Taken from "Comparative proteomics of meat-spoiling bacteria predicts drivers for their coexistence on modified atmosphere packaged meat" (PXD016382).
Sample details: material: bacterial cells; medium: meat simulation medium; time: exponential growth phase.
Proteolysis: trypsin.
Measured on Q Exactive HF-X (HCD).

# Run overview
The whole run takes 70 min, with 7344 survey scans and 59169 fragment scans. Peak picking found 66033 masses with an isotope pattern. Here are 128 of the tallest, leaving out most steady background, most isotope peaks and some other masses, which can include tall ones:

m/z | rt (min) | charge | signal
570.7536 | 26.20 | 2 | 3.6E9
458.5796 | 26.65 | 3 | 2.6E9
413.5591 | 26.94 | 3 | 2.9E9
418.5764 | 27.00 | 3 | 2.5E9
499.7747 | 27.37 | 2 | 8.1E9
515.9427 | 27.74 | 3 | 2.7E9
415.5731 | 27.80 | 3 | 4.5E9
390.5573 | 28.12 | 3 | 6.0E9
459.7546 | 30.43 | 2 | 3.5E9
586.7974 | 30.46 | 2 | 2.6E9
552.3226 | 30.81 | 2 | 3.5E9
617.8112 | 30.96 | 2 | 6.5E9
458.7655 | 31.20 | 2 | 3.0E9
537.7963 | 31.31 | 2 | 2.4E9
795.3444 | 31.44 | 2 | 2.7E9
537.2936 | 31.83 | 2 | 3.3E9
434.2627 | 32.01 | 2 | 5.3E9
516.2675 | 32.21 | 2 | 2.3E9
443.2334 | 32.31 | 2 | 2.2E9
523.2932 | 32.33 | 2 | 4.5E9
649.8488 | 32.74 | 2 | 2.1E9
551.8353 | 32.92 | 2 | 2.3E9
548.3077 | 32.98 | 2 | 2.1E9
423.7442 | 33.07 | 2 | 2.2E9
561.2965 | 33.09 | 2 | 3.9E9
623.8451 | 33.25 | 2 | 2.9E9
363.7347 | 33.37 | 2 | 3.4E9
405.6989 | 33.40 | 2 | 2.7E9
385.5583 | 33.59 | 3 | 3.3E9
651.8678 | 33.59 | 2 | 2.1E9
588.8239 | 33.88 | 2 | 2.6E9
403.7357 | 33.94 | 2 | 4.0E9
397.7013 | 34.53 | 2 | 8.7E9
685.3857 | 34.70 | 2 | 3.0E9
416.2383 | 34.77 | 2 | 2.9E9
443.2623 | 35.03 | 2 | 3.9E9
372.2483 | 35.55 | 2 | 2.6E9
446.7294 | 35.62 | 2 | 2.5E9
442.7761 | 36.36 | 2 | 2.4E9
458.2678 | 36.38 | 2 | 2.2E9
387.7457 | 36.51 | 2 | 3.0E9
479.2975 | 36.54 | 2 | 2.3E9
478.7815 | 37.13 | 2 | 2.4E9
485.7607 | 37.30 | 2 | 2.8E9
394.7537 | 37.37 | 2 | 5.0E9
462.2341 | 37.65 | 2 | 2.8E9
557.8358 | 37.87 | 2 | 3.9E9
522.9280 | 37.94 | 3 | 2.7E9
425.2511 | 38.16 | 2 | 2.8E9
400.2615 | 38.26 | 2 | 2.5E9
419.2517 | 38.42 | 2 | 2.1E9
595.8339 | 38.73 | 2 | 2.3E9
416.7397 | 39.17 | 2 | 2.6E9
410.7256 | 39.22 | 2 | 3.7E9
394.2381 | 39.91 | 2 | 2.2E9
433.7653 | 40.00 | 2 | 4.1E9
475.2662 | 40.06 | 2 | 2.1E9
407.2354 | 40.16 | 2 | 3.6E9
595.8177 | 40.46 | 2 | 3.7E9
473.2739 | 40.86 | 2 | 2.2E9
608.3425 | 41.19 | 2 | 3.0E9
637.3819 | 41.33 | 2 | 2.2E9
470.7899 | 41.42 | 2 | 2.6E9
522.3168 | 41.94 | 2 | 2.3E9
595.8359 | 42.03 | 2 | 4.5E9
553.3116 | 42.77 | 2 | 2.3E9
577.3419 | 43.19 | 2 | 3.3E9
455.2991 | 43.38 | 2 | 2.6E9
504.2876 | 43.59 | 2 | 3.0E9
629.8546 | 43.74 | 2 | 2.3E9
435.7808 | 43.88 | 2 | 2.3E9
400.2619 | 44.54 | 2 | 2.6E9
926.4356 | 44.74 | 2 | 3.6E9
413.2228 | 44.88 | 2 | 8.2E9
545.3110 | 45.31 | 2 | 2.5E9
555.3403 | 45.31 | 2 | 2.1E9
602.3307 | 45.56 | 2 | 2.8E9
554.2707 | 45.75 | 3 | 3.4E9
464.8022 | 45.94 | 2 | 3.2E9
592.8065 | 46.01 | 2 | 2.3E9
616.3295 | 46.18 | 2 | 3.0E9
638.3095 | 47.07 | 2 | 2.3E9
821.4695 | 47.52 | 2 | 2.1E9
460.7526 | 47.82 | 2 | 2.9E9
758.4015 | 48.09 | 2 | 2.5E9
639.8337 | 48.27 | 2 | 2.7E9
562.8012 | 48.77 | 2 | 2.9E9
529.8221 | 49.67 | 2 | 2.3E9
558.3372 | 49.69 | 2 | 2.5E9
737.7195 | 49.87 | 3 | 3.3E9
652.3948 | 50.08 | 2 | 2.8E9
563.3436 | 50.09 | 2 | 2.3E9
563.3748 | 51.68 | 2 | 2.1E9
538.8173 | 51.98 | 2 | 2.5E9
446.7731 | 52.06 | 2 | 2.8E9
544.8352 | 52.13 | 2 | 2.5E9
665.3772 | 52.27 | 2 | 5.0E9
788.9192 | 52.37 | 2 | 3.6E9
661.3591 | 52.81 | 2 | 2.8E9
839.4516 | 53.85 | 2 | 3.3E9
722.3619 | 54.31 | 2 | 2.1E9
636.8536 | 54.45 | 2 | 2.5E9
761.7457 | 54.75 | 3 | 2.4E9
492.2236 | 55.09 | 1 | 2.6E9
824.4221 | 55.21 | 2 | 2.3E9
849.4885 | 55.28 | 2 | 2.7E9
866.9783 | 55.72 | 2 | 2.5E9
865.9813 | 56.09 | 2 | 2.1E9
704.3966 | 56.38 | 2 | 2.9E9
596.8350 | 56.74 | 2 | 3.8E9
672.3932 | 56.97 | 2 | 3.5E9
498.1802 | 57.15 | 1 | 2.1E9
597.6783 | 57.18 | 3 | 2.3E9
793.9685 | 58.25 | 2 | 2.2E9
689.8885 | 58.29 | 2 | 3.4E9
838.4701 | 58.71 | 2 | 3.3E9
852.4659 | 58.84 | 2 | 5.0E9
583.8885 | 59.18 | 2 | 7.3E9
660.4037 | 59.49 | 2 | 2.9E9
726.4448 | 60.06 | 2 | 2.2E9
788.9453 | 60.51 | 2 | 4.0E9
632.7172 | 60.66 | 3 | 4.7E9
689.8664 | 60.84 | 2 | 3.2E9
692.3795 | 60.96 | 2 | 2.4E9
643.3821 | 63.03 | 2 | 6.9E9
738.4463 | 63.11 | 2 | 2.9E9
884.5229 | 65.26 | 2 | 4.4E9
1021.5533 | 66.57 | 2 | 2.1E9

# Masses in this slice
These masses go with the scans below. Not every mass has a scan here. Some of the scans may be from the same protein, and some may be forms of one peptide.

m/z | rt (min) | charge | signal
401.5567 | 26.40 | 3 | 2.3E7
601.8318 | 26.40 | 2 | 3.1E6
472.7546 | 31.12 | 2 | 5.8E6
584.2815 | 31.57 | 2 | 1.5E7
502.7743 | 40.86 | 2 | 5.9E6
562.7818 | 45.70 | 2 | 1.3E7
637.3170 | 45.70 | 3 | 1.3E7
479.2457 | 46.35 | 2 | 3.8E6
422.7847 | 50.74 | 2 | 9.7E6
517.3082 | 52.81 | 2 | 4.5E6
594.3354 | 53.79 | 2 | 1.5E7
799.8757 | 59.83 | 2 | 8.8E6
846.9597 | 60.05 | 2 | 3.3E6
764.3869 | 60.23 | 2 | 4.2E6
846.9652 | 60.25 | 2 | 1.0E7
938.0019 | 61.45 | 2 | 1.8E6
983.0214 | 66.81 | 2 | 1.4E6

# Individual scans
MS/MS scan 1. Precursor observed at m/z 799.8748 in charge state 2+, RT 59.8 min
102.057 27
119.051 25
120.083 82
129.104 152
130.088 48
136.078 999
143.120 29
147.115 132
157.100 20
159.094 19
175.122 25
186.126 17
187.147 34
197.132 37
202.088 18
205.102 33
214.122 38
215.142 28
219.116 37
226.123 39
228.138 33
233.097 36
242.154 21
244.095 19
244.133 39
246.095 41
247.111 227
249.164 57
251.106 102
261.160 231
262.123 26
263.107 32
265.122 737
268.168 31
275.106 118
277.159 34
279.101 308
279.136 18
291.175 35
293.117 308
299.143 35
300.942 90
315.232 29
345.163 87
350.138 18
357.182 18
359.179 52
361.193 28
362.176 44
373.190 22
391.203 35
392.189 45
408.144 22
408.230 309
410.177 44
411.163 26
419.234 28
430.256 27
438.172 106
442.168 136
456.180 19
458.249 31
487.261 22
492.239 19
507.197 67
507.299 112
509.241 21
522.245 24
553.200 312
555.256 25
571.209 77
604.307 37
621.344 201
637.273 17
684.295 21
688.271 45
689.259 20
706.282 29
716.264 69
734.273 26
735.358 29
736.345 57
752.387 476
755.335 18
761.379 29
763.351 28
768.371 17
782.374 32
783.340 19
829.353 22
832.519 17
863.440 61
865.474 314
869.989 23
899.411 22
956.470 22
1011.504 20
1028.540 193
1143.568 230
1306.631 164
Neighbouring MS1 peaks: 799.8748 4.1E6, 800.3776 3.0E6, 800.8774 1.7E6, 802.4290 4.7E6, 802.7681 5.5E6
Sequence: EYYDYIMNVFNK (confidence 99%)
Source protein: DUF853 domain-containing protein (CNY62_00580, A0A291BUX7)
Peak assignments:
147.12 → y1
261.16 → y2
408.23 → y3
507.30 → y4
621.34 → y5
752.39 → y6
865.47 → y7
1028.54 → y8
1143.57 → y9
1306.63 → y10
293.12 → b2
456.18 → b3
571.21 → b4
734.27 → b5
129.10 → y1-H2O
130.09 → y1-NH3
244.13 → y2-NH3
391.20 → y3-NH3
735.36 → y6-NH3
1011.50 → y8-NH3
275.11 → b2-H2O
438.17 → b3-H2O
553.20 → b4-H2O
716.26 → b5-H2O
829.35 → b6-H2O
102.06 → a1
265.12 → a2
706.28 → a5
186.13 → internal NV-CO
214.12 → internal NV
246.10 → internal MN
249.16 → internal YI-CO
251.11 → internal YD-CO
262.12 → internal FN
277.16 → internal YI
279.10 → internal YD
345.16 → internal MNV
359.18 → internal IMN
361.19 → internal NVF
392.19 → internal DYI
442.17 → internal YYD
458.25 → internal IMNV
522.25 → internal YIMN
555.26 → internal YDYI
120.08 → imm F
136.08 → imm Y

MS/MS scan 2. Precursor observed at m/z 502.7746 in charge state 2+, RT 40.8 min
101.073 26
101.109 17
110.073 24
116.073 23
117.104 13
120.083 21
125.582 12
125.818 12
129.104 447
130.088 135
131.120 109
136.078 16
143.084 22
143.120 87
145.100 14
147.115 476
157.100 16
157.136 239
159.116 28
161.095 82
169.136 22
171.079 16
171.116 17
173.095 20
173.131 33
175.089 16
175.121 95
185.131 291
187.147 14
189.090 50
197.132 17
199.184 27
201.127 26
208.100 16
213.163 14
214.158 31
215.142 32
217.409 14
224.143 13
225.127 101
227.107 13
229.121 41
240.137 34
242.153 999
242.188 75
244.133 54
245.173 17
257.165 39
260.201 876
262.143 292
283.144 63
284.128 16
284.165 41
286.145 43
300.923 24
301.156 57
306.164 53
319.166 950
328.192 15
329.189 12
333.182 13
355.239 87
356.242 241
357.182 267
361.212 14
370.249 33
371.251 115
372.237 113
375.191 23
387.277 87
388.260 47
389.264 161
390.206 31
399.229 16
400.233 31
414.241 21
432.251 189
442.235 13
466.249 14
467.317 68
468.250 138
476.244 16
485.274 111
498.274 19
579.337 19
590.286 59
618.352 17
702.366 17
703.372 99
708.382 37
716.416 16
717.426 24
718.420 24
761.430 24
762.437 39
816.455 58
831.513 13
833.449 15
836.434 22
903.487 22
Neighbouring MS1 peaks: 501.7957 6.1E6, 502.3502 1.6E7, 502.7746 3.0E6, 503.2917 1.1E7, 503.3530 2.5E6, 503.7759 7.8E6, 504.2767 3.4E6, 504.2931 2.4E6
Sequence: TSLLNDVDK (confidence 99%)
Source protein: DUF853 domain-containing protein (CNY62_00580, A0A291BUX7)
Peak assignments:
147.12 → y1
262.14 → y2
361.21 → y3
476.24 → y4
590.29 → y5
703.37 → y6
816.46 → y7
903.49 → y8
189.09 → b2
129.10 → y1-H2O
130.09 → y1-NH3
244.13 → y2-H2O
171.08 → b2-H2O
284.17 → b3-H2O
161.10 → a2
101.11 → imm K

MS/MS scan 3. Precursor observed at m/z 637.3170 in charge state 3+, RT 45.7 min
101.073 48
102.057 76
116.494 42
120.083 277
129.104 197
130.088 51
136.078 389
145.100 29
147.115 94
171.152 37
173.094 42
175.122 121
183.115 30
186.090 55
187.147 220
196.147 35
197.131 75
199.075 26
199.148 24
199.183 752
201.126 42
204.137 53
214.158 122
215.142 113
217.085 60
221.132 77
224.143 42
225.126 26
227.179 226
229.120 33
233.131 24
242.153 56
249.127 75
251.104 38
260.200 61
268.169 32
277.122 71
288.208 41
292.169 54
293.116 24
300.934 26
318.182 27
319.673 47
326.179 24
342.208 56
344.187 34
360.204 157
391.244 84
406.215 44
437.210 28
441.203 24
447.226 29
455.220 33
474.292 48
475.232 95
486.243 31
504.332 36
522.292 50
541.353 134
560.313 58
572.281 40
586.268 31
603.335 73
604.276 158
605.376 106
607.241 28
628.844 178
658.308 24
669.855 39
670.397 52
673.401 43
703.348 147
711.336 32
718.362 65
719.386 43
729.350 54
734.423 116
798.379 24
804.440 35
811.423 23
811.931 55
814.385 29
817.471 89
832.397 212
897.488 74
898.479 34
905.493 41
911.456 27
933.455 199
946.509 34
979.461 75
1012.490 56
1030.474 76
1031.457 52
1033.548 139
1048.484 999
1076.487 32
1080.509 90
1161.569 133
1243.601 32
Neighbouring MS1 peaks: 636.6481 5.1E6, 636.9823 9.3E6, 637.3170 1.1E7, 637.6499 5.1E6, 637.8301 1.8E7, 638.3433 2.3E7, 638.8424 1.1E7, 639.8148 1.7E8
Sequence: YKNPYSGSDYETIMLK at M+1 (confidence 90%)
Source protein: DUF853 domain-containing protein (CNY62_00580, A0A291BUX7)
Peak assignments:
147.12 → y1
260.20 → y2
391.24 → y3
504.33 → y4
605.38 → y5
734.42 → y6
897.49 → y7
1243.60 → y11
292.17 → b2
406.22 → b3
129.10 → y1-H2O
130.09 → y1-NH3
486.24 → b4-NH3
102.06 → imm E
136.08 → imm Y

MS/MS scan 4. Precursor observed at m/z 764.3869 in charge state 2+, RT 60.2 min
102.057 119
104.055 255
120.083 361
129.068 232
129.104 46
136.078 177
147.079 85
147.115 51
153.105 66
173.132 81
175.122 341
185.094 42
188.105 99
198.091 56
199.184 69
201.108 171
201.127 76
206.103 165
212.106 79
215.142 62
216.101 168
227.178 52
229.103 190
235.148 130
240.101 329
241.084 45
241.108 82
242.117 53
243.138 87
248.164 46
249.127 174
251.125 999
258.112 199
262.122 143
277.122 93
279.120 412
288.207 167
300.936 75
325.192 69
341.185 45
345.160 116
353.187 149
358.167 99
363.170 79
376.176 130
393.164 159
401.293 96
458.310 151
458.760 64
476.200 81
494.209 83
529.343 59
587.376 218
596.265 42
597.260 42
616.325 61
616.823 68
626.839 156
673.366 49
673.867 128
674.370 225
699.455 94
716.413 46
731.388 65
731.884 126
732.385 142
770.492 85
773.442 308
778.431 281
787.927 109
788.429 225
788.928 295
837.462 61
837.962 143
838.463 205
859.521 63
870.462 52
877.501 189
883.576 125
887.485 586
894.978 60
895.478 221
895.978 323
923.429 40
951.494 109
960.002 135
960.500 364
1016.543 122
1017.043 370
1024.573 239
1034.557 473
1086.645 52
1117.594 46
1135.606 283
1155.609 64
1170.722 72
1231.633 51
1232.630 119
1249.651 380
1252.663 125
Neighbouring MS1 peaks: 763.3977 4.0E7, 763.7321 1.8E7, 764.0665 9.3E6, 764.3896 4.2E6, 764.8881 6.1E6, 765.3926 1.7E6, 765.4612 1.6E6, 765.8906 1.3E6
Sequence: MFNTFNGEWLLR (confidence 99%)
Source protein: DUF853 domain-containing protein (CNY62_00580, A0A291BUX7)
Peak assignments:
175.12 → y1
288.21 → y2
401.29 → y3
587.38 → y4
716.41 → y5
773.44 → y6
887.49 → y7
1034.56 → y8
1135.61 → y9
1249.65 → y10
279.12 → b2
393.16 → b3
494.21 → b4
870.46 → y7-NH3
1016.54 → y8-H2O
1117.59 → y9-H2O
1231.63 → y10-H2O
1232.63 → y10-NH3
616.33 → y10-H2O²⁺
476.20 → b4-H2O
251.13 → a2
345.16 → internal FNT-H2O
363.17 → internal FNT
102.06 → imm E
104.06 → imm M
120.08 → imm F
616.82 → y10-H2O²⁺ 13C

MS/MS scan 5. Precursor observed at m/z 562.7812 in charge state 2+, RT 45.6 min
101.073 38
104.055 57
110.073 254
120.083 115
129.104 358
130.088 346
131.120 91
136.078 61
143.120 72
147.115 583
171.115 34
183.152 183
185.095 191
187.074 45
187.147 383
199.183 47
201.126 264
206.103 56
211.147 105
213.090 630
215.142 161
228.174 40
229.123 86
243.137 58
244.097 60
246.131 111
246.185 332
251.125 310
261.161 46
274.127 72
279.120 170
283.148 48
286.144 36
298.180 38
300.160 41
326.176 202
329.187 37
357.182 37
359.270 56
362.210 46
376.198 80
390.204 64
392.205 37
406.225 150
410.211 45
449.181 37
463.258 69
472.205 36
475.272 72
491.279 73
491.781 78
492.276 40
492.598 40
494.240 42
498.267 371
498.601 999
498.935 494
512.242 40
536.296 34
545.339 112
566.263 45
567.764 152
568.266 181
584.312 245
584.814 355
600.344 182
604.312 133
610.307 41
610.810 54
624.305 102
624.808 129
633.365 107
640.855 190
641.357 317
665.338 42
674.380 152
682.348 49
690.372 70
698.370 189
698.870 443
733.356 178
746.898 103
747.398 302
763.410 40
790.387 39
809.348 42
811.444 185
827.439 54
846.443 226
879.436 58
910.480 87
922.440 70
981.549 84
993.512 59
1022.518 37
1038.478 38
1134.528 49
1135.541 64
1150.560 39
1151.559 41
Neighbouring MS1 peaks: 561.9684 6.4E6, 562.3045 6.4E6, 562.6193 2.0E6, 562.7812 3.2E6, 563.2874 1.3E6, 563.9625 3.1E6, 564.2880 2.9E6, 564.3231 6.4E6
Sequence: MFLEEVSGGR (confidence 90%)
Source protein: DUF853 domain-containing protein (CNY62_00580, A0A291BUX7)
Peak assignments:
376.20 → y4
475.27 → y5
604.31 → y6
733.36 → y7
846.44 → y8
993.51 → y9
279.12 → b2
392.21 → b3
251.13 → a2
104.06 → imm M
120.08 → imm F

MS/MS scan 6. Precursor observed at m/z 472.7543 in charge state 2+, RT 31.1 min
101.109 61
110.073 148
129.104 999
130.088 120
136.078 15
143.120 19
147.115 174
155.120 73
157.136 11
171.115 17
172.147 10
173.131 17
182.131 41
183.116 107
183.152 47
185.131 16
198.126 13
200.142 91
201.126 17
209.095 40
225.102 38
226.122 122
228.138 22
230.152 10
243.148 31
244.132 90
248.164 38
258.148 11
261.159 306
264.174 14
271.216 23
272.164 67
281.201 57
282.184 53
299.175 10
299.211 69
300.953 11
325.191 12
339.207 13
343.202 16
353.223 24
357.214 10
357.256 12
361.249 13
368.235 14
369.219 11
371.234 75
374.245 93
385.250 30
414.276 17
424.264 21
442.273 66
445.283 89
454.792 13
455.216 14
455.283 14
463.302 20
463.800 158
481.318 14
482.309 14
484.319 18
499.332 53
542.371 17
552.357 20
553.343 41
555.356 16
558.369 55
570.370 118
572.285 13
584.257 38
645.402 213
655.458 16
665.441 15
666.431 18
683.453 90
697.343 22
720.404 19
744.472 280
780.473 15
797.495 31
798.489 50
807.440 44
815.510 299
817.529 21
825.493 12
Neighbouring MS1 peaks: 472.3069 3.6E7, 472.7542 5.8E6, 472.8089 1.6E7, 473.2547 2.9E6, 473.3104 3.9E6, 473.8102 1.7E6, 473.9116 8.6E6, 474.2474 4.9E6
Sequence: HSMVELTK (confidence 90%)
Source protein: DUF853 domain-containing protein (CNY62_00580, A0A291BUX7)
Peak assignments:
147.12 → y1
248.16 → y2
361.25 → y3
720.40 → y6
807.44 → y7
225.10 → b2
455.22 → b4
584.26 → b5
697.34 → b6
129.10 → y1-H2O
130.09 → y1-NH3
230.15 → y2-H2O
101.11 → imm K
110.07 → imm H
Probably mixed in: KAVSLAINK, 2+, precursor 472.31. Ions: b2 200.14, y2 261.16, b3 299.21, y3 374.25, y4 445.28, b5 499.33, y5 558.37, b6 570.37, y6 645.40, b7 683.45, y7 744.47, b8 797.50, y8 815.51

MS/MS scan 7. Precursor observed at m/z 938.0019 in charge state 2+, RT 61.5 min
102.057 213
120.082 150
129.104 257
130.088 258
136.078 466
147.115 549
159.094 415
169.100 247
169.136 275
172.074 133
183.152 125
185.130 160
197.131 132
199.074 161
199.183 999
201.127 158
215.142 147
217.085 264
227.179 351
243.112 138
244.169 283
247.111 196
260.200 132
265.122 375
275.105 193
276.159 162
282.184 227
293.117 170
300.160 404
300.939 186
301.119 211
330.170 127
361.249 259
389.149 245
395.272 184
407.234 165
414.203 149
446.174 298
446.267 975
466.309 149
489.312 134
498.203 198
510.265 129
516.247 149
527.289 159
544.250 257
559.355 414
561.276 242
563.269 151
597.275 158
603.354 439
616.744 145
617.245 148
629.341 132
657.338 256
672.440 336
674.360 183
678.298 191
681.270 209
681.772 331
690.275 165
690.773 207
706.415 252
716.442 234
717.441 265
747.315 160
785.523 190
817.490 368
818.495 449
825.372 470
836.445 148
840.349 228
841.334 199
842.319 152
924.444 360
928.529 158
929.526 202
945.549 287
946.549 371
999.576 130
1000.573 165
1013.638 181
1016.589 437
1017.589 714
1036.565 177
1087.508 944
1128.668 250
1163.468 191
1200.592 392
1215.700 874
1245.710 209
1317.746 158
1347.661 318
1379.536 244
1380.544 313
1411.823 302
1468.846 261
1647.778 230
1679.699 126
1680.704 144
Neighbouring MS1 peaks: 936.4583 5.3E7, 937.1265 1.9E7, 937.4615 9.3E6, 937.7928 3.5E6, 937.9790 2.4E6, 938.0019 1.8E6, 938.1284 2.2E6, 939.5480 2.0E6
Sequence: EYNGPVSDDLLLIGLEK (confidence 99%)
Source protein: DUF853 domain-containing protein (CNY62_00580, A0A291BUX7)
Peak assignments:
147.12 → y1
276.16 → y2
446.27 → y4
559.36 → y5
672.44 → y6
785.52 → y7
1013.64 → y9
1128.67 → y10
1215.70 → y11
1411.82 → y13
706.42 → y13²⁺
1468.85 → y14
293.12 → b2
129.10 → y1-H2O
130.09 → y1-NH3
275.11 → b2-H2O
389.15 → b3-H2O
446.17 → b4-H2O
102.06 → a1
265.12 → a2
300.16 → internal GLE
136.08 → imm Y
Probably mixed in: IIGNEFIYVFDDEATK, 2+, precursor 937.47. Ions: b2 227.18, b5 527.29, b6 674.36, y7 825.37, y8 924.44, y9 1087.51, y10 1200.59, y11 1347.66, y14 1647.78

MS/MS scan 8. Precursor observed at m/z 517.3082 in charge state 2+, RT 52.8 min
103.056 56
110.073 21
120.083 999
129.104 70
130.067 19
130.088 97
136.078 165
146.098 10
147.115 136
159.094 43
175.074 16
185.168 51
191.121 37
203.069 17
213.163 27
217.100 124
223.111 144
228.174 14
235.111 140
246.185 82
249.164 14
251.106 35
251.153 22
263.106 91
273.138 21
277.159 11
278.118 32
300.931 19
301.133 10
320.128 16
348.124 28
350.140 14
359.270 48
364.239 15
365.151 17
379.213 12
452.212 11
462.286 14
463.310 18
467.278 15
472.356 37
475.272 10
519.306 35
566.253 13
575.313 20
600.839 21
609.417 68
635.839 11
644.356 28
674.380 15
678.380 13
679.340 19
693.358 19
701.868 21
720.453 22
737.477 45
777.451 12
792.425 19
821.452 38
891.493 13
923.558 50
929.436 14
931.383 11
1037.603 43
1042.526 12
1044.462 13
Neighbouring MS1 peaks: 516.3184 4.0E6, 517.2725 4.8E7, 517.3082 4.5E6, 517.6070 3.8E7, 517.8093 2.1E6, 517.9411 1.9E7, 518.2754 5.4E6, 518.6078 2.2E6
Sequence: VLFVLEDAK (confidence 98%)
Source protein: DUF853 domain-containing protein (CNY62_00580, A0A291BUX7)
Peak assignments:
147.12 → y1
575.31 → y5
674.38 → y6
821.45 → y7
213.16 → b2
129.10 → y1-H2O
130.09 → y1-NH3
185.17 → a2
120.08 → imm F
Probably mixed in: FDSYNWQHLLVK, 3+, precursor 517.27. Ions: y2 246.19, b2 263.11, b3 350.14, y3 359.27, y4 472.36, y5 609.42, y6 737.48, y7 923.56, y8 1037.60

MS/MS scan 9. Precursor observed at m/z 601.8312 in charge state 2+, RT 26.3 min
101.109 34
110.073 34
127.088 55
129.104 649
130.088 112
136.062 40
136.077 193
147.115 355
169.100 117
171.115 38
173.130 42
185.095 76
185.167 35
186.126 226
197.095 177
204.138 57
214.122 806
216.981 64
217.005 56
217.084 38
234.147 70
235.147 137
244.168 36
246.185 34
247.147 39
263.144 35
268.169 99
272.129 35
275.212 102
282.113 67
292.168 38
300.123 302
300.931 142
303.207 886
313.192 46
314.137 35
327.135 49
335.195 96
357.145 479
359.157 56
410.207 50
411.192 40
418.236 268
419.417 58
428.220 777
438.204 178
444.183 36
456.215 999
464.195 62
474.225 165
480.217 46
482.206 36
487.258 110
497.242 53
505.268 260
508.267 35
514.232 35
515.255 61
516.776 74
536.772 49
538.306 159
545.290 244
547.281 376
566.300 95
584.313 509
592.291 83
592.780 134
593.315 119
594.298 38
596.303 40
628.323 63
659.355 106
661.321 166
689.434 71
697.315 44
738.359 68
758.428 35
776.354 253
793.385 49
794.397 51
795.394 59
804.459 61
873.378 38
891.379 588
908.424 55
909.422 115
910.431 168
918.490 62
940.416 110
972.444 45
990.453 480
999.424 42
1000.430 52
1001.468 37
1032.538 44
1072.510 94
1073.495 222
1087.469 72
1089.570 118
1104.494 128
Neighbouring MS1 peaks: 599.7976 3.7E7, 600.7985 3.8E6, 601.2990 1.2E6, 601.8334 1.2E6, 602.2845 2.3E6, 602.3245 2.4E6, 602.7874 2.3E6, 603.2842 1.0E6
Sequence: IGNNDSDVIKK (confidence 90%)
Source protein: DUF853 domain-containing protein (CNY62_00580, A0A291BUX7)
Peak assignments:
147.12 → y1
275.21 → y2
689.43 → y6
804.46 → y7
1032.54 → y9
516.78 → y9²⁺
1089.57 → y10
545.29 → y10²⁺
171.12 → b2
514.23 → b5
129.10 → y1-H2O
130.09 → y1-NH3
508.27 → y9-NH3²⁺
536.77 → y10-NH3²⁺
910.43 → b9-H2O
593.32 → precursor-NH3²⁺
101.11 → imm K
Probably mixed in: VNVDDNPDTSK, 2+, precursor 602.29. Ions: b2 214.12, y2 234.15, b3 313.19, y3 335.20, b4 428.22, y5 547.28, y6 661.32, y7 776.35, y8 891.38, y9 990.45, y10 1104.49

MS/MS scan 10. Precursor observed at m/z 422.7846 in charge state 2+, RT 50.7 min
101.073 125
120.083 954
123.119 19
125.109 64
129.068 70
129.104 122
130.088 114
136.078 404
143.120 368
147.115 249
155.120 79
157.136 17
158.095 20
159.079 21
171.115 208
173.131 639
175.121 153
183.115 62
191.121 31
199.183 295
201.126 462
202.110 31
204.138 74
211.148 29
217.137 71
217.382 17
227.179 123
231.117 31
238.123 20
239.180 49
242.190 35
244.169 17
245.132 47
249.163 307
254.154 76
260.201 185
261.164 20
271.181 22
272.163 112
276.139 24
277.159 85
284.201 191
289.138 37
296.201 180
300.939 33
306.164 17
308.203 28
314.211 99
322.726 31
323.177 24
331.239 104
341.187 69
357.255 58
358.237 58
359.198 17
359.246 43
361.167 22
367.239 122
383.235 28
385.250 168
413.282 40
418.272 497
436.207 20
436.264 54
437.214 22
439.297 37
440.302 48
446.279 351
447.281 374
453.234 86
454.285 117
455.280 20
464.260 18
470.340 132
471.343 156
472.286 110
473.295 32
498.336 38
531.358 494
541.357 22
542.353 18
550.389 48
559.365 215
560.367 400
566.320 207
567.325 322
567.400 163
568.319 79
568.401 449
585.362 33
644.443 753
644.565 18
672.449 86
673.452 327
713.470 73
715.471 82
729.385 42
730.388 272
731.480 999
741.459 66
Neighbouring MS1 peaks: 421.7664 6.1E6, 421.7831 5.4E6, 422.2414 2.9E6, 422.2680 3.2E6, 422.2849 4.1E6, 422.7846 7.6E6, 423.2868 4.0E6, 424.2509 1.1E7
Sequence: LSLISAIK (confidence 99%)
Source protein: DUF853 domain-containing protein (CNY62_00580, A0A291BUX7)
Peak assignments:
147.12 → y1
260.20 → y2
331.24 → y3
418.27 → y4
531.36 → y5
644.44 → y6
322.73 → y6²⁺
731.48 → y7
201.13 → b2
314.21 → b3
129.10 → y1-H2O
130.09 → y1-NH3
242.19 → y2-H2O
713.47 → y7-H2O
183.12 → b2-H2O
296.20 → b3-H2O
173.13 → a2
254.15 → internal ISA-H2O
272.16 → internal ISA
385.25 → internal LISA

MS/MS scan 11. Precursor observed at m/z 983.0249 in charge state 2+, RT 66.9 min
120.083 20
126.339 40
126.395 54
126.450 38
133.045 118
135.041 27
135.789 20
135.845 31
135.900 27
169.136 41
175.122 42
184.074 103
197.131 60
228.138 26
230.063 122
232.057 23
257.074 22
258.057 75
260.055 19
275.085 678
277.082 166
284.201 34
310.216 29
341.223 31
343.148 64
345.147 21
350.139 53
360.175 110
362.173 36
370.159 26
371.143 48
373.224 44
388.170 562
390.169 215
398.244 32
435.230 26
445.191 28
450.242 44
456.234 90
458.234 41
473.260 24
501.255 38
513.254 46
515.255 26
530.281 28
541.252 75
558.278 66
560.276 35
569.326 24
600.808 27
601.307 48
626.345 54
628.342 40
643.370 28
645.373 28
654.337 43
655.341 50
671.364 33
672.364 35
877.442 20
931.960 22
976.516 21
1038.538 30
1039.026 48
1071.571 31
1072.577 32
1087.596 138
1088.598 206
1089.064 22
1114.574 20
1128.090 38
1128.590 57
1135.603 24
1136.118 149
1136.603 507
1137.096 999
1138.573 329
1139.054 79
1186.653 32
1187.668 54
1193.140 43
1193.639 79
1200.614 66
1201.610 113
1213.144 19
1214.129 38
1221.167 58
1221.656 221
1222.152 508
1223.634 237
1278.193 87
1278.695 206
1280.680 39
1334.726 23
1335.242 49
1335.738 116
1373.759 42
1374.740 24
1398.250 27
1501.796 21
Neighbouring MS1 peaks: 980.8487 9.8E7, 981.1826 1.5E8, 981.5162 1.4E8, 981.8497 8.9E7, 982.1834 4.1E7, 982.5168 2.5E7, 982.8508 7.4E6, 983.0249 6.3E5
Sequence: FSDIQWVPISMEEIIR at M+2 (confidence 30%)
Source protein: DUF853 domain-containing protein (CNY62_00580, A0A291BUX7), if the peptide is right
Peak assignments:
175.12 → y1
1087.60 → y9
1186.65 → y10
350.14 → b3
120.08 → imm F
1088.60 → y9 13C

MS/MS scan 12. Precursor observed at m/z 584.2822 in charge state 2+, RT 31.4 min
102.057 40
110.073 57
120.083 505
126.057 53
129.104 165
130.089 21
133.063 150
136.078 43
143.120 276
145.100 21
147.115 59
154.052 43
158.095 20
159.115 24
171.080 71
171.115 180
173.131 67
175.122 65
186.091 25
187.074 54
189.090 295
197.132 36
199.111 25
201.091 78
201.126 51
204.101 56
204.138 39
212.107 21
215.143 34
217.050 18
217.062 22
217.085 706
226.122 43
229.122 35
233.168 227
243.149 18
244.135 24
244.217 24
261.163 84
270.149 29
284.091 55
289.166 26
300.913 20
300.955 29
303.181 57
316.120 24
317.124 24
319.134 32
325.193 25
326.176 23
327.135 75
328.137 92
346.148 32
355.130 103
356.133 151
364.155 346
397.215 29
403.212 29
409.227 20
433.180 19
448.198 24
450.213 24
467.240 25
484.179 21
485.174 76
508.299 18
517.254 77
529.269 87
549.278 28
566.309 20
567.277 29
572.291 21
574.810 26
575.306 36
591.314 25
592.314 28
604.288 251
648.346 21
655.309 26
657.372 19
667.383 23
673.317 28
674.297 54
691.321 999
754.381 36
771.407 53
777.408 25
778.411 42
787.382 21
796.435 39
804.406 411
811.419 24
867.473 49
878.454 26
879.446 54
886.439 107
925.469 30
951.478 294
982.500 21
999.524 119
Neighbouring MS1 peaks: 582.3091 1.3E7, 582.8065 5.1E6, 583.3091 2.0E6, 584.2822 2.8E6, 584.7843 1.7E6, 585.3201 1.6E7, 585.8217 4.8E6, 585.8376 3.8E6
Sequence: SEFLSSNNNR (confidence 99%)
Source protein: DUF853 domain-containing protein (CNY62_00580, A0A291BUX7)
Peak assignments:
175.12 → y1
289.17 → y2
403.21 → y3
517.25 → y4
604.29 → y5
691.32 → y6
804.41 → y7
951.48 → y8
217.09 → b2
364.16 → b3
158.10 → y1-NH3
673.32 → y6-H2O
674.30 → y6-NH3
787.38 → y7-NH3
467.24 → y8-H2O²⁺
346.15 → b3-H2O
189.09 → a2
173.13 → internal LS-CO
201.13 → internal LS
233.17 → internal FL-CO
261.16 → internal FL
102.06 → imm E
120.08 → imm F

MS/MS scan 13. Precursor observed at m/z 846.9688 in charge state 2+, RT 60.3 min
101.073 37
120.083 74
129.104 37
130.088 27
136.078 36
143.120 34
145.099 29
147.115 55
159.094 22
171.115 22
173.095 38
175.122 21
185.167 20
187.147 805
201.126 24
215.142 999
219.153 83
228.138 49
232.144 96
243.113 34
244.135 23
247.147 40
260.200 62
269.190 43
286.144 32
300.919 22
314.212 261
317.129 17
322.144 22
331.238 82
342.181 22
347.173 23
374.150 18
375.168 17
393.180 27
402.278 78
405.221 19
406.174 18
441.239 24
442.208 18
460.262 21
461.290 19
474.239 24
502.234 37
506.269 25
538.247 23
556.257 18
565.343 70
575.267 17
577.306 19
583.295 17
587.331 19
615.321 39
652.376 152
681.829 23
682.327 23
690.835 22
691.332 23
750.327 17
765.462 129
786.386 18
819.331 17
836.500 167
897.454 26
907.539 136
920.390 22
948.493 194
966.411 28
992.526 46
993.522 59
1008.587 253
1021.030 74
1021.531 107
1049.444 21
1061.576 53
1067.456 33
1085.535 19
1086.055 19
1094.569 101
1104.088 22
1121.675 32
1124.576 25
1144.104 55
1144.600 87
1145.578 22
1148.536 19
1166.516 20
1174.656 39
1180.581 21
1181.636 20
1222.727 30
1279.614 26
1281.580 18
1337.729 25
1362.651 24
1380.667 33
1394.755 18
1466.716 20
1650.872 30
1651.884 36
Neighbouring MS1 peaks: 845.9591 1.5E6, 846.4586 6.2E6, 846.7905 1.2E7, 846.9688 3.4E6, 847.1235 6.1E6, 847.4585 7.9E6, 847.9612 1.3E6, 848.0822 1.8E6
Sequence: LNAGYLLPYVELN[+0.9840]GR (confidence 90%)
Source protein: DUF853 domain-containing protein (CNY62_00580, A0A291BUX7)
Peak assignments:
175.12 → y1
232.14 → y2
347.17 → y3
460.26 → y4
948.49 → y8
1061.58 → y9
1174.66 → y10
1337.73 → y11
1394.76 → y12
228.14 → b2
502.23 → b5-NH3
615.32 → b6-NH3
136.08 → imm Y

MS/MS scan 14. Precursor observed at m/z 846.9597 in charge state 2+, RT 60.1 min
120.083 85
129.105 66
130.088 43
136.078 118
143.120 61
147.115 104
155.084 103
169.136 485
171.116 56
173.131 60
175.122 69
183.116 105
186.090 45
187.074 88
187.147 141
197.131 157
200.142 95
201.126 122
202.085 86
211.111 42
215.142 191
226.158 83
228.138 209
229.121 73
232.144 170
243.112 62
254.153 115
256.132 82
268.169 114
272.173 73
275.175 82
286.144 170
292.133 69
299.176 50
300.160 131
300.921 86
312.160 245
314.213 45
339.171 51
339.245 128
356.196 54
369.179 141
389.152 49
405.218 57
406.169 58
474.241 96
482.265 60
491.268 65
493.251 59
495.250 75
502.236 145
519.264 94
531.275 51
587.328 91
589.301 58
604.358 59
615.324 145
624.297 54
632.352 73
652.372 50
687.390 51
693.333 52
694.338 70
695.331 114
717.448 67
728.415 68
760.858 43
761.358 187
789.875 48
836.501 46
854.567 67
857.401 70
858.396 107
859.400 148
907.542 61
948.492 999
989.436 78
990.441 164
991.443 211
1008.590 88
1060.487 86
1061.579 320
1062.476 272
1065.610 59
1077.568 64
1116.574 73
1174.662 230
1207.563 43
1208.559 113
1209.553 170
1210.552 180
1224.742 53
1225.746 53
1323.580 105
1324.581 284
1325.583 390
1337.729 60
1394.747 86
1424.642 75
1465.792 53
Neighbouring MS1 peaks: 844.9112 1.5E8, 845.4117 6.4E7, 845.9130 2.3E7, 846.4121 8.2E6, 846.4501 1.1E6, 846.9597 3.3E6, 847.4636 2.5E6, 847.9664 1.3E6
Same precursor as scan 13 and at about the same time. Recurring here: that scan's b2, y1, y2, y8, y9, y10, y11 and y12.
Sequence: LNAGYLLPYVELN[+0.9840]GR (confidence 90%)
Source protein: DUF853 domain-containing protein (CNY62_00580, A0A291BUX7)
Peak assignments:
175.12 → y1
232.14 → y2
589.30 → y5
948.49 → y8
1061.58 → y9
1174.66 → y10
1337.73 → y11
1394.75 → y12
1465.79 → y13
228.14 → b2
299.18 → b3
356.20 → b4
519.26 → b5
632.35 → b6
211.11 → b2-NH3
339.17 → b4-NH3
502.24 → b5-NH3
615.32 → b6-NH3
728.42 → b7-NH3
200.14 → a2
491.27 → a5
604.36 → a6
243.11 → internal NAG
286.14 → internal LN[+0.9840]G
292.13 → internal AGY
405.22 → internal AGYL
136.08 → imm Y

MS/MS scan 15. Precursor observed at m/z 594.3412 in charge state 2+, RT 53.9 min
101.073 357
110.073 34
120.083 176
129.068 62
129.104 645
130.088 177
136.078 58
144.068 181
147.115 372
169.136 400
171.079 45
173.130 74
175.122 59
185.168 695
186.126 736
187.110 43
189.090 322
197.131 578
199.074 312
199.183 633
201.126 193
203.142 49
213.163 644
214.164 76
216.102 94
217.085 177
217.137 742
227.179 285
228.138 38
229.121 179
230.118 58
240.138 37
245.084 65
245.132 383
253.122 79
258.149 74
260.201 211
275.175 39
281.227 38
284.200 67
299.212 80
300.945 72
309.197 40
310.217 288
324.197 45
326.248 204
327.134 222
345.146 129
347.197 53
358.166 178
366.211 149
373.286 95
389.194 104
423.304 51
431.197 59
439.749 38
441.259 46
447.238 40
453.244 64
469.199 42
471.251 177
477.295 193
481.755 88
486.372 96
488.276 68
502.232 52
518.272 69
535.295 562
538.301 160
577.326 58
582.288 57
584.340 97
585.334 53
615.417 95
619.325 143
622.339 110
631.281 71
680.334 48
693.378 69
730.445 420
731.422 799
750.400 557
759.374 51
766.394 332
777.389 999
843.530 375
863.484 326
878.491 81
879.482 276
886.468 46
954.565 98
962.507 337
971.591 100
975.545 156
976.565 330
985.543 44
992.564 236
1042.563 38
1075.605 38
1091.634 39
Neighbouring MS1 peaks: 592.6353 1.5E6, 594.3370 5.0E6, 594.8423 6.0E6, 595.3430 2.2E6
Sequence: DTQIDELLIK (confidence 99%)
Source protein: DUF853 domain-containing protein (CNY62_00580, A0A291BUX7)
Peak assignments:
147.12 → y1
260.20 → y2
373.29 → y3
486.37 → y4
615.42 → y5
730.45 → y6
843.53 → y7
971.59 → y8
217.09 → b2
345.15 → b3
129.10 → y1-H2O
130.09 → y1-NH3
954.57 → y8-NH3
477.30 → y8-H2O²⁺
199.07 → b2-H2O
327.13 → b3-H2O
189.09 → a2
585.33 → precursor-H2O²⁺
101.07 → imm Q
Probably mixed in: IVILGAGYGGLR, 2+, precursor 594.87. Ions: y1 175.12, b2 213.16, b3 326.25, y6 622.34, y7 693.38, y8 750.40, y9 863.48, y10 976.57

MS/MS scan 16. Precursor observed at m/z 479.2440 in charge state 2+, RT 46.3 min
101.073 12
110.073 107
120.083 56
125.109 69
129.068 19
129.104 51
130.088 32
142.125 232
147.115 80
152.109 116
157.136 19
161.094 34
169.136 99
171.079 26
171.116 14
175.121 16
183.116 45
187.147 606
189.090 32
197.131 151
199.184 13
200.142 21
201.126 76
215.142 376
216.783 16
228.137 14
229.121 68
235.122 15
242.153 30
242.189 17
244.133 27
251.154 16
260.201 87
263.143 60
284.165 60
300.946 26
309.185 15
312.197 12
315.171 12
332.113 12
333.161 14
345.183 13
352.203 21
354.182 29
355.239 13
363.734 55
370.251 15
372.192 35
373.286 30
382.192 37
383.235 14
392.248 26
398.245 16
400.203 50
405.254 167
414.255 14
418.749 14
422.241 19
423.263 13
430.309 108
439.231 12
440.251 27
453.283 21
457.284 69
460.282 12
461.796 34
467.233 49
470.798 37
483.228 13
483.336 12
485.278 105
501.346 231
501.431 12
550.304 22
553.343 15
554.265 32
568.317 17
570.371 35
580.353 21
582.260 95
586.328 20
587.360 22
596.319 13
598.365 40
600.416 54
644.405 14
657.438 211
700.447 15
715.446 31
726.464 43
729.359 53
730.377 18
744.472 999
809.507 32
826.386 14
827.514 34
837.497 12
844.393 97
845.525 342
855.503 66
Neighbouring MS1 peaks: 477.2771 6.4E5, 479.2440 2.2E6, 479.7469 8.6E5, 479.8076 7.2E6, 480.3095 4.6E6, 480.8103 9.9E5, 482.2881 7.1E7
Sequence: no confident match

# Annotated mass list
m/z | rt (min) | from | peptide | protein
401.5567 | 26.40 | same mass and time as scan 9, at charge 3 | IGNNDSDVIKK | DUF853 domain-containing protein (A0A291BUX7)
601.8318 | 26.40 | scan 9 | IGNNDSDVIKK | DUF853 domain-containing protein (A0A291BUX7)
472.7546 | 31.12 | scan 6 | HSMVELTK | DUF853 domain-containing protein (A0A291BUX7)
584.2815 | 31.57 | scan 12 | SEFLSSNNNR | DUF853 domain-containing protein (A0A291BUX7)
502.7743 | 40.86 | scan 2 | TSLLNDVDK | DUF853 domain-containing protein (A0A291BUX7)
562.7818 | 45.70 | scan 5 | MFLEEVSGGR | DUF853 domain-containing protein (A0A291BUX7)
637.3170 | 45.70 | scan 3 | YKNPYSGSDYETIMLK at M+1 | DUF853 domain-containing protein (A0A291BUX7)
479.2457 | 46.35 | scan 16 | unknown | -
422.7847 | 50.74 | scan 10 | LSLISAIK | DUF853 domain-containing protein (A0A291BUX7)
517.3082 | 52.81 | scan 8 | VLFVLEDAK | DUF853 domain-containing protein (A0A291BUX7)
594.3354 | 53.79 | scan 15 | DTQIDELLIK | DUF853 domain-containing protein (A0A291BUX7)
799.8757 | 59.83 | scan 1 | EYYDYIMNVFNK | DUF853 domain-containing protein (A0A291BUX7)
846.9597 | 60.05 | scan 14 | LNAGYLLPYVELN[+0.9840]GR | DUF853 domain-containing protein (A0A291BUX7)
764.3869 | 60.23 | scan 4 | MFNTFNGEWLLR | DUF853 domain-containing protein (A0A291BUX7)
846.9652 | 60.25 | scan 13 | LNAGYLLPYVELN[+0.9840]GR | DUF853 domain-containing protein (A0A291BUX7)
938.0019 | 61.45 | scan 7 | EYNGPVSDDLLLIGLEK | DUF853 domain-containing protein (A0A291BUX7)
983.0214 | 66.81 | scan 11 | FSDIQWVPISMEEIIR at M+2 (only a guess) | DUF853 domain-containing protein (A0A291BUX7), if the peptide is right

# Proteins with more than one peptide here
- Scans 1, 2, 3, 4, 5, 6, 7, 8, 9, 10, 12, 13, 14 and 15: 13 peptides of DUF853 domain-containing protein (CNY62_00580, A0A291BUX7). These scans cover residues 7-28, 57-72, 78-86, 152-160, 209-218, 357-366, 689-703, 1047-1058, 1071-1086, 1123-1139 and 1154-1164 of its 1723 residues. Scan 11 may belong here too.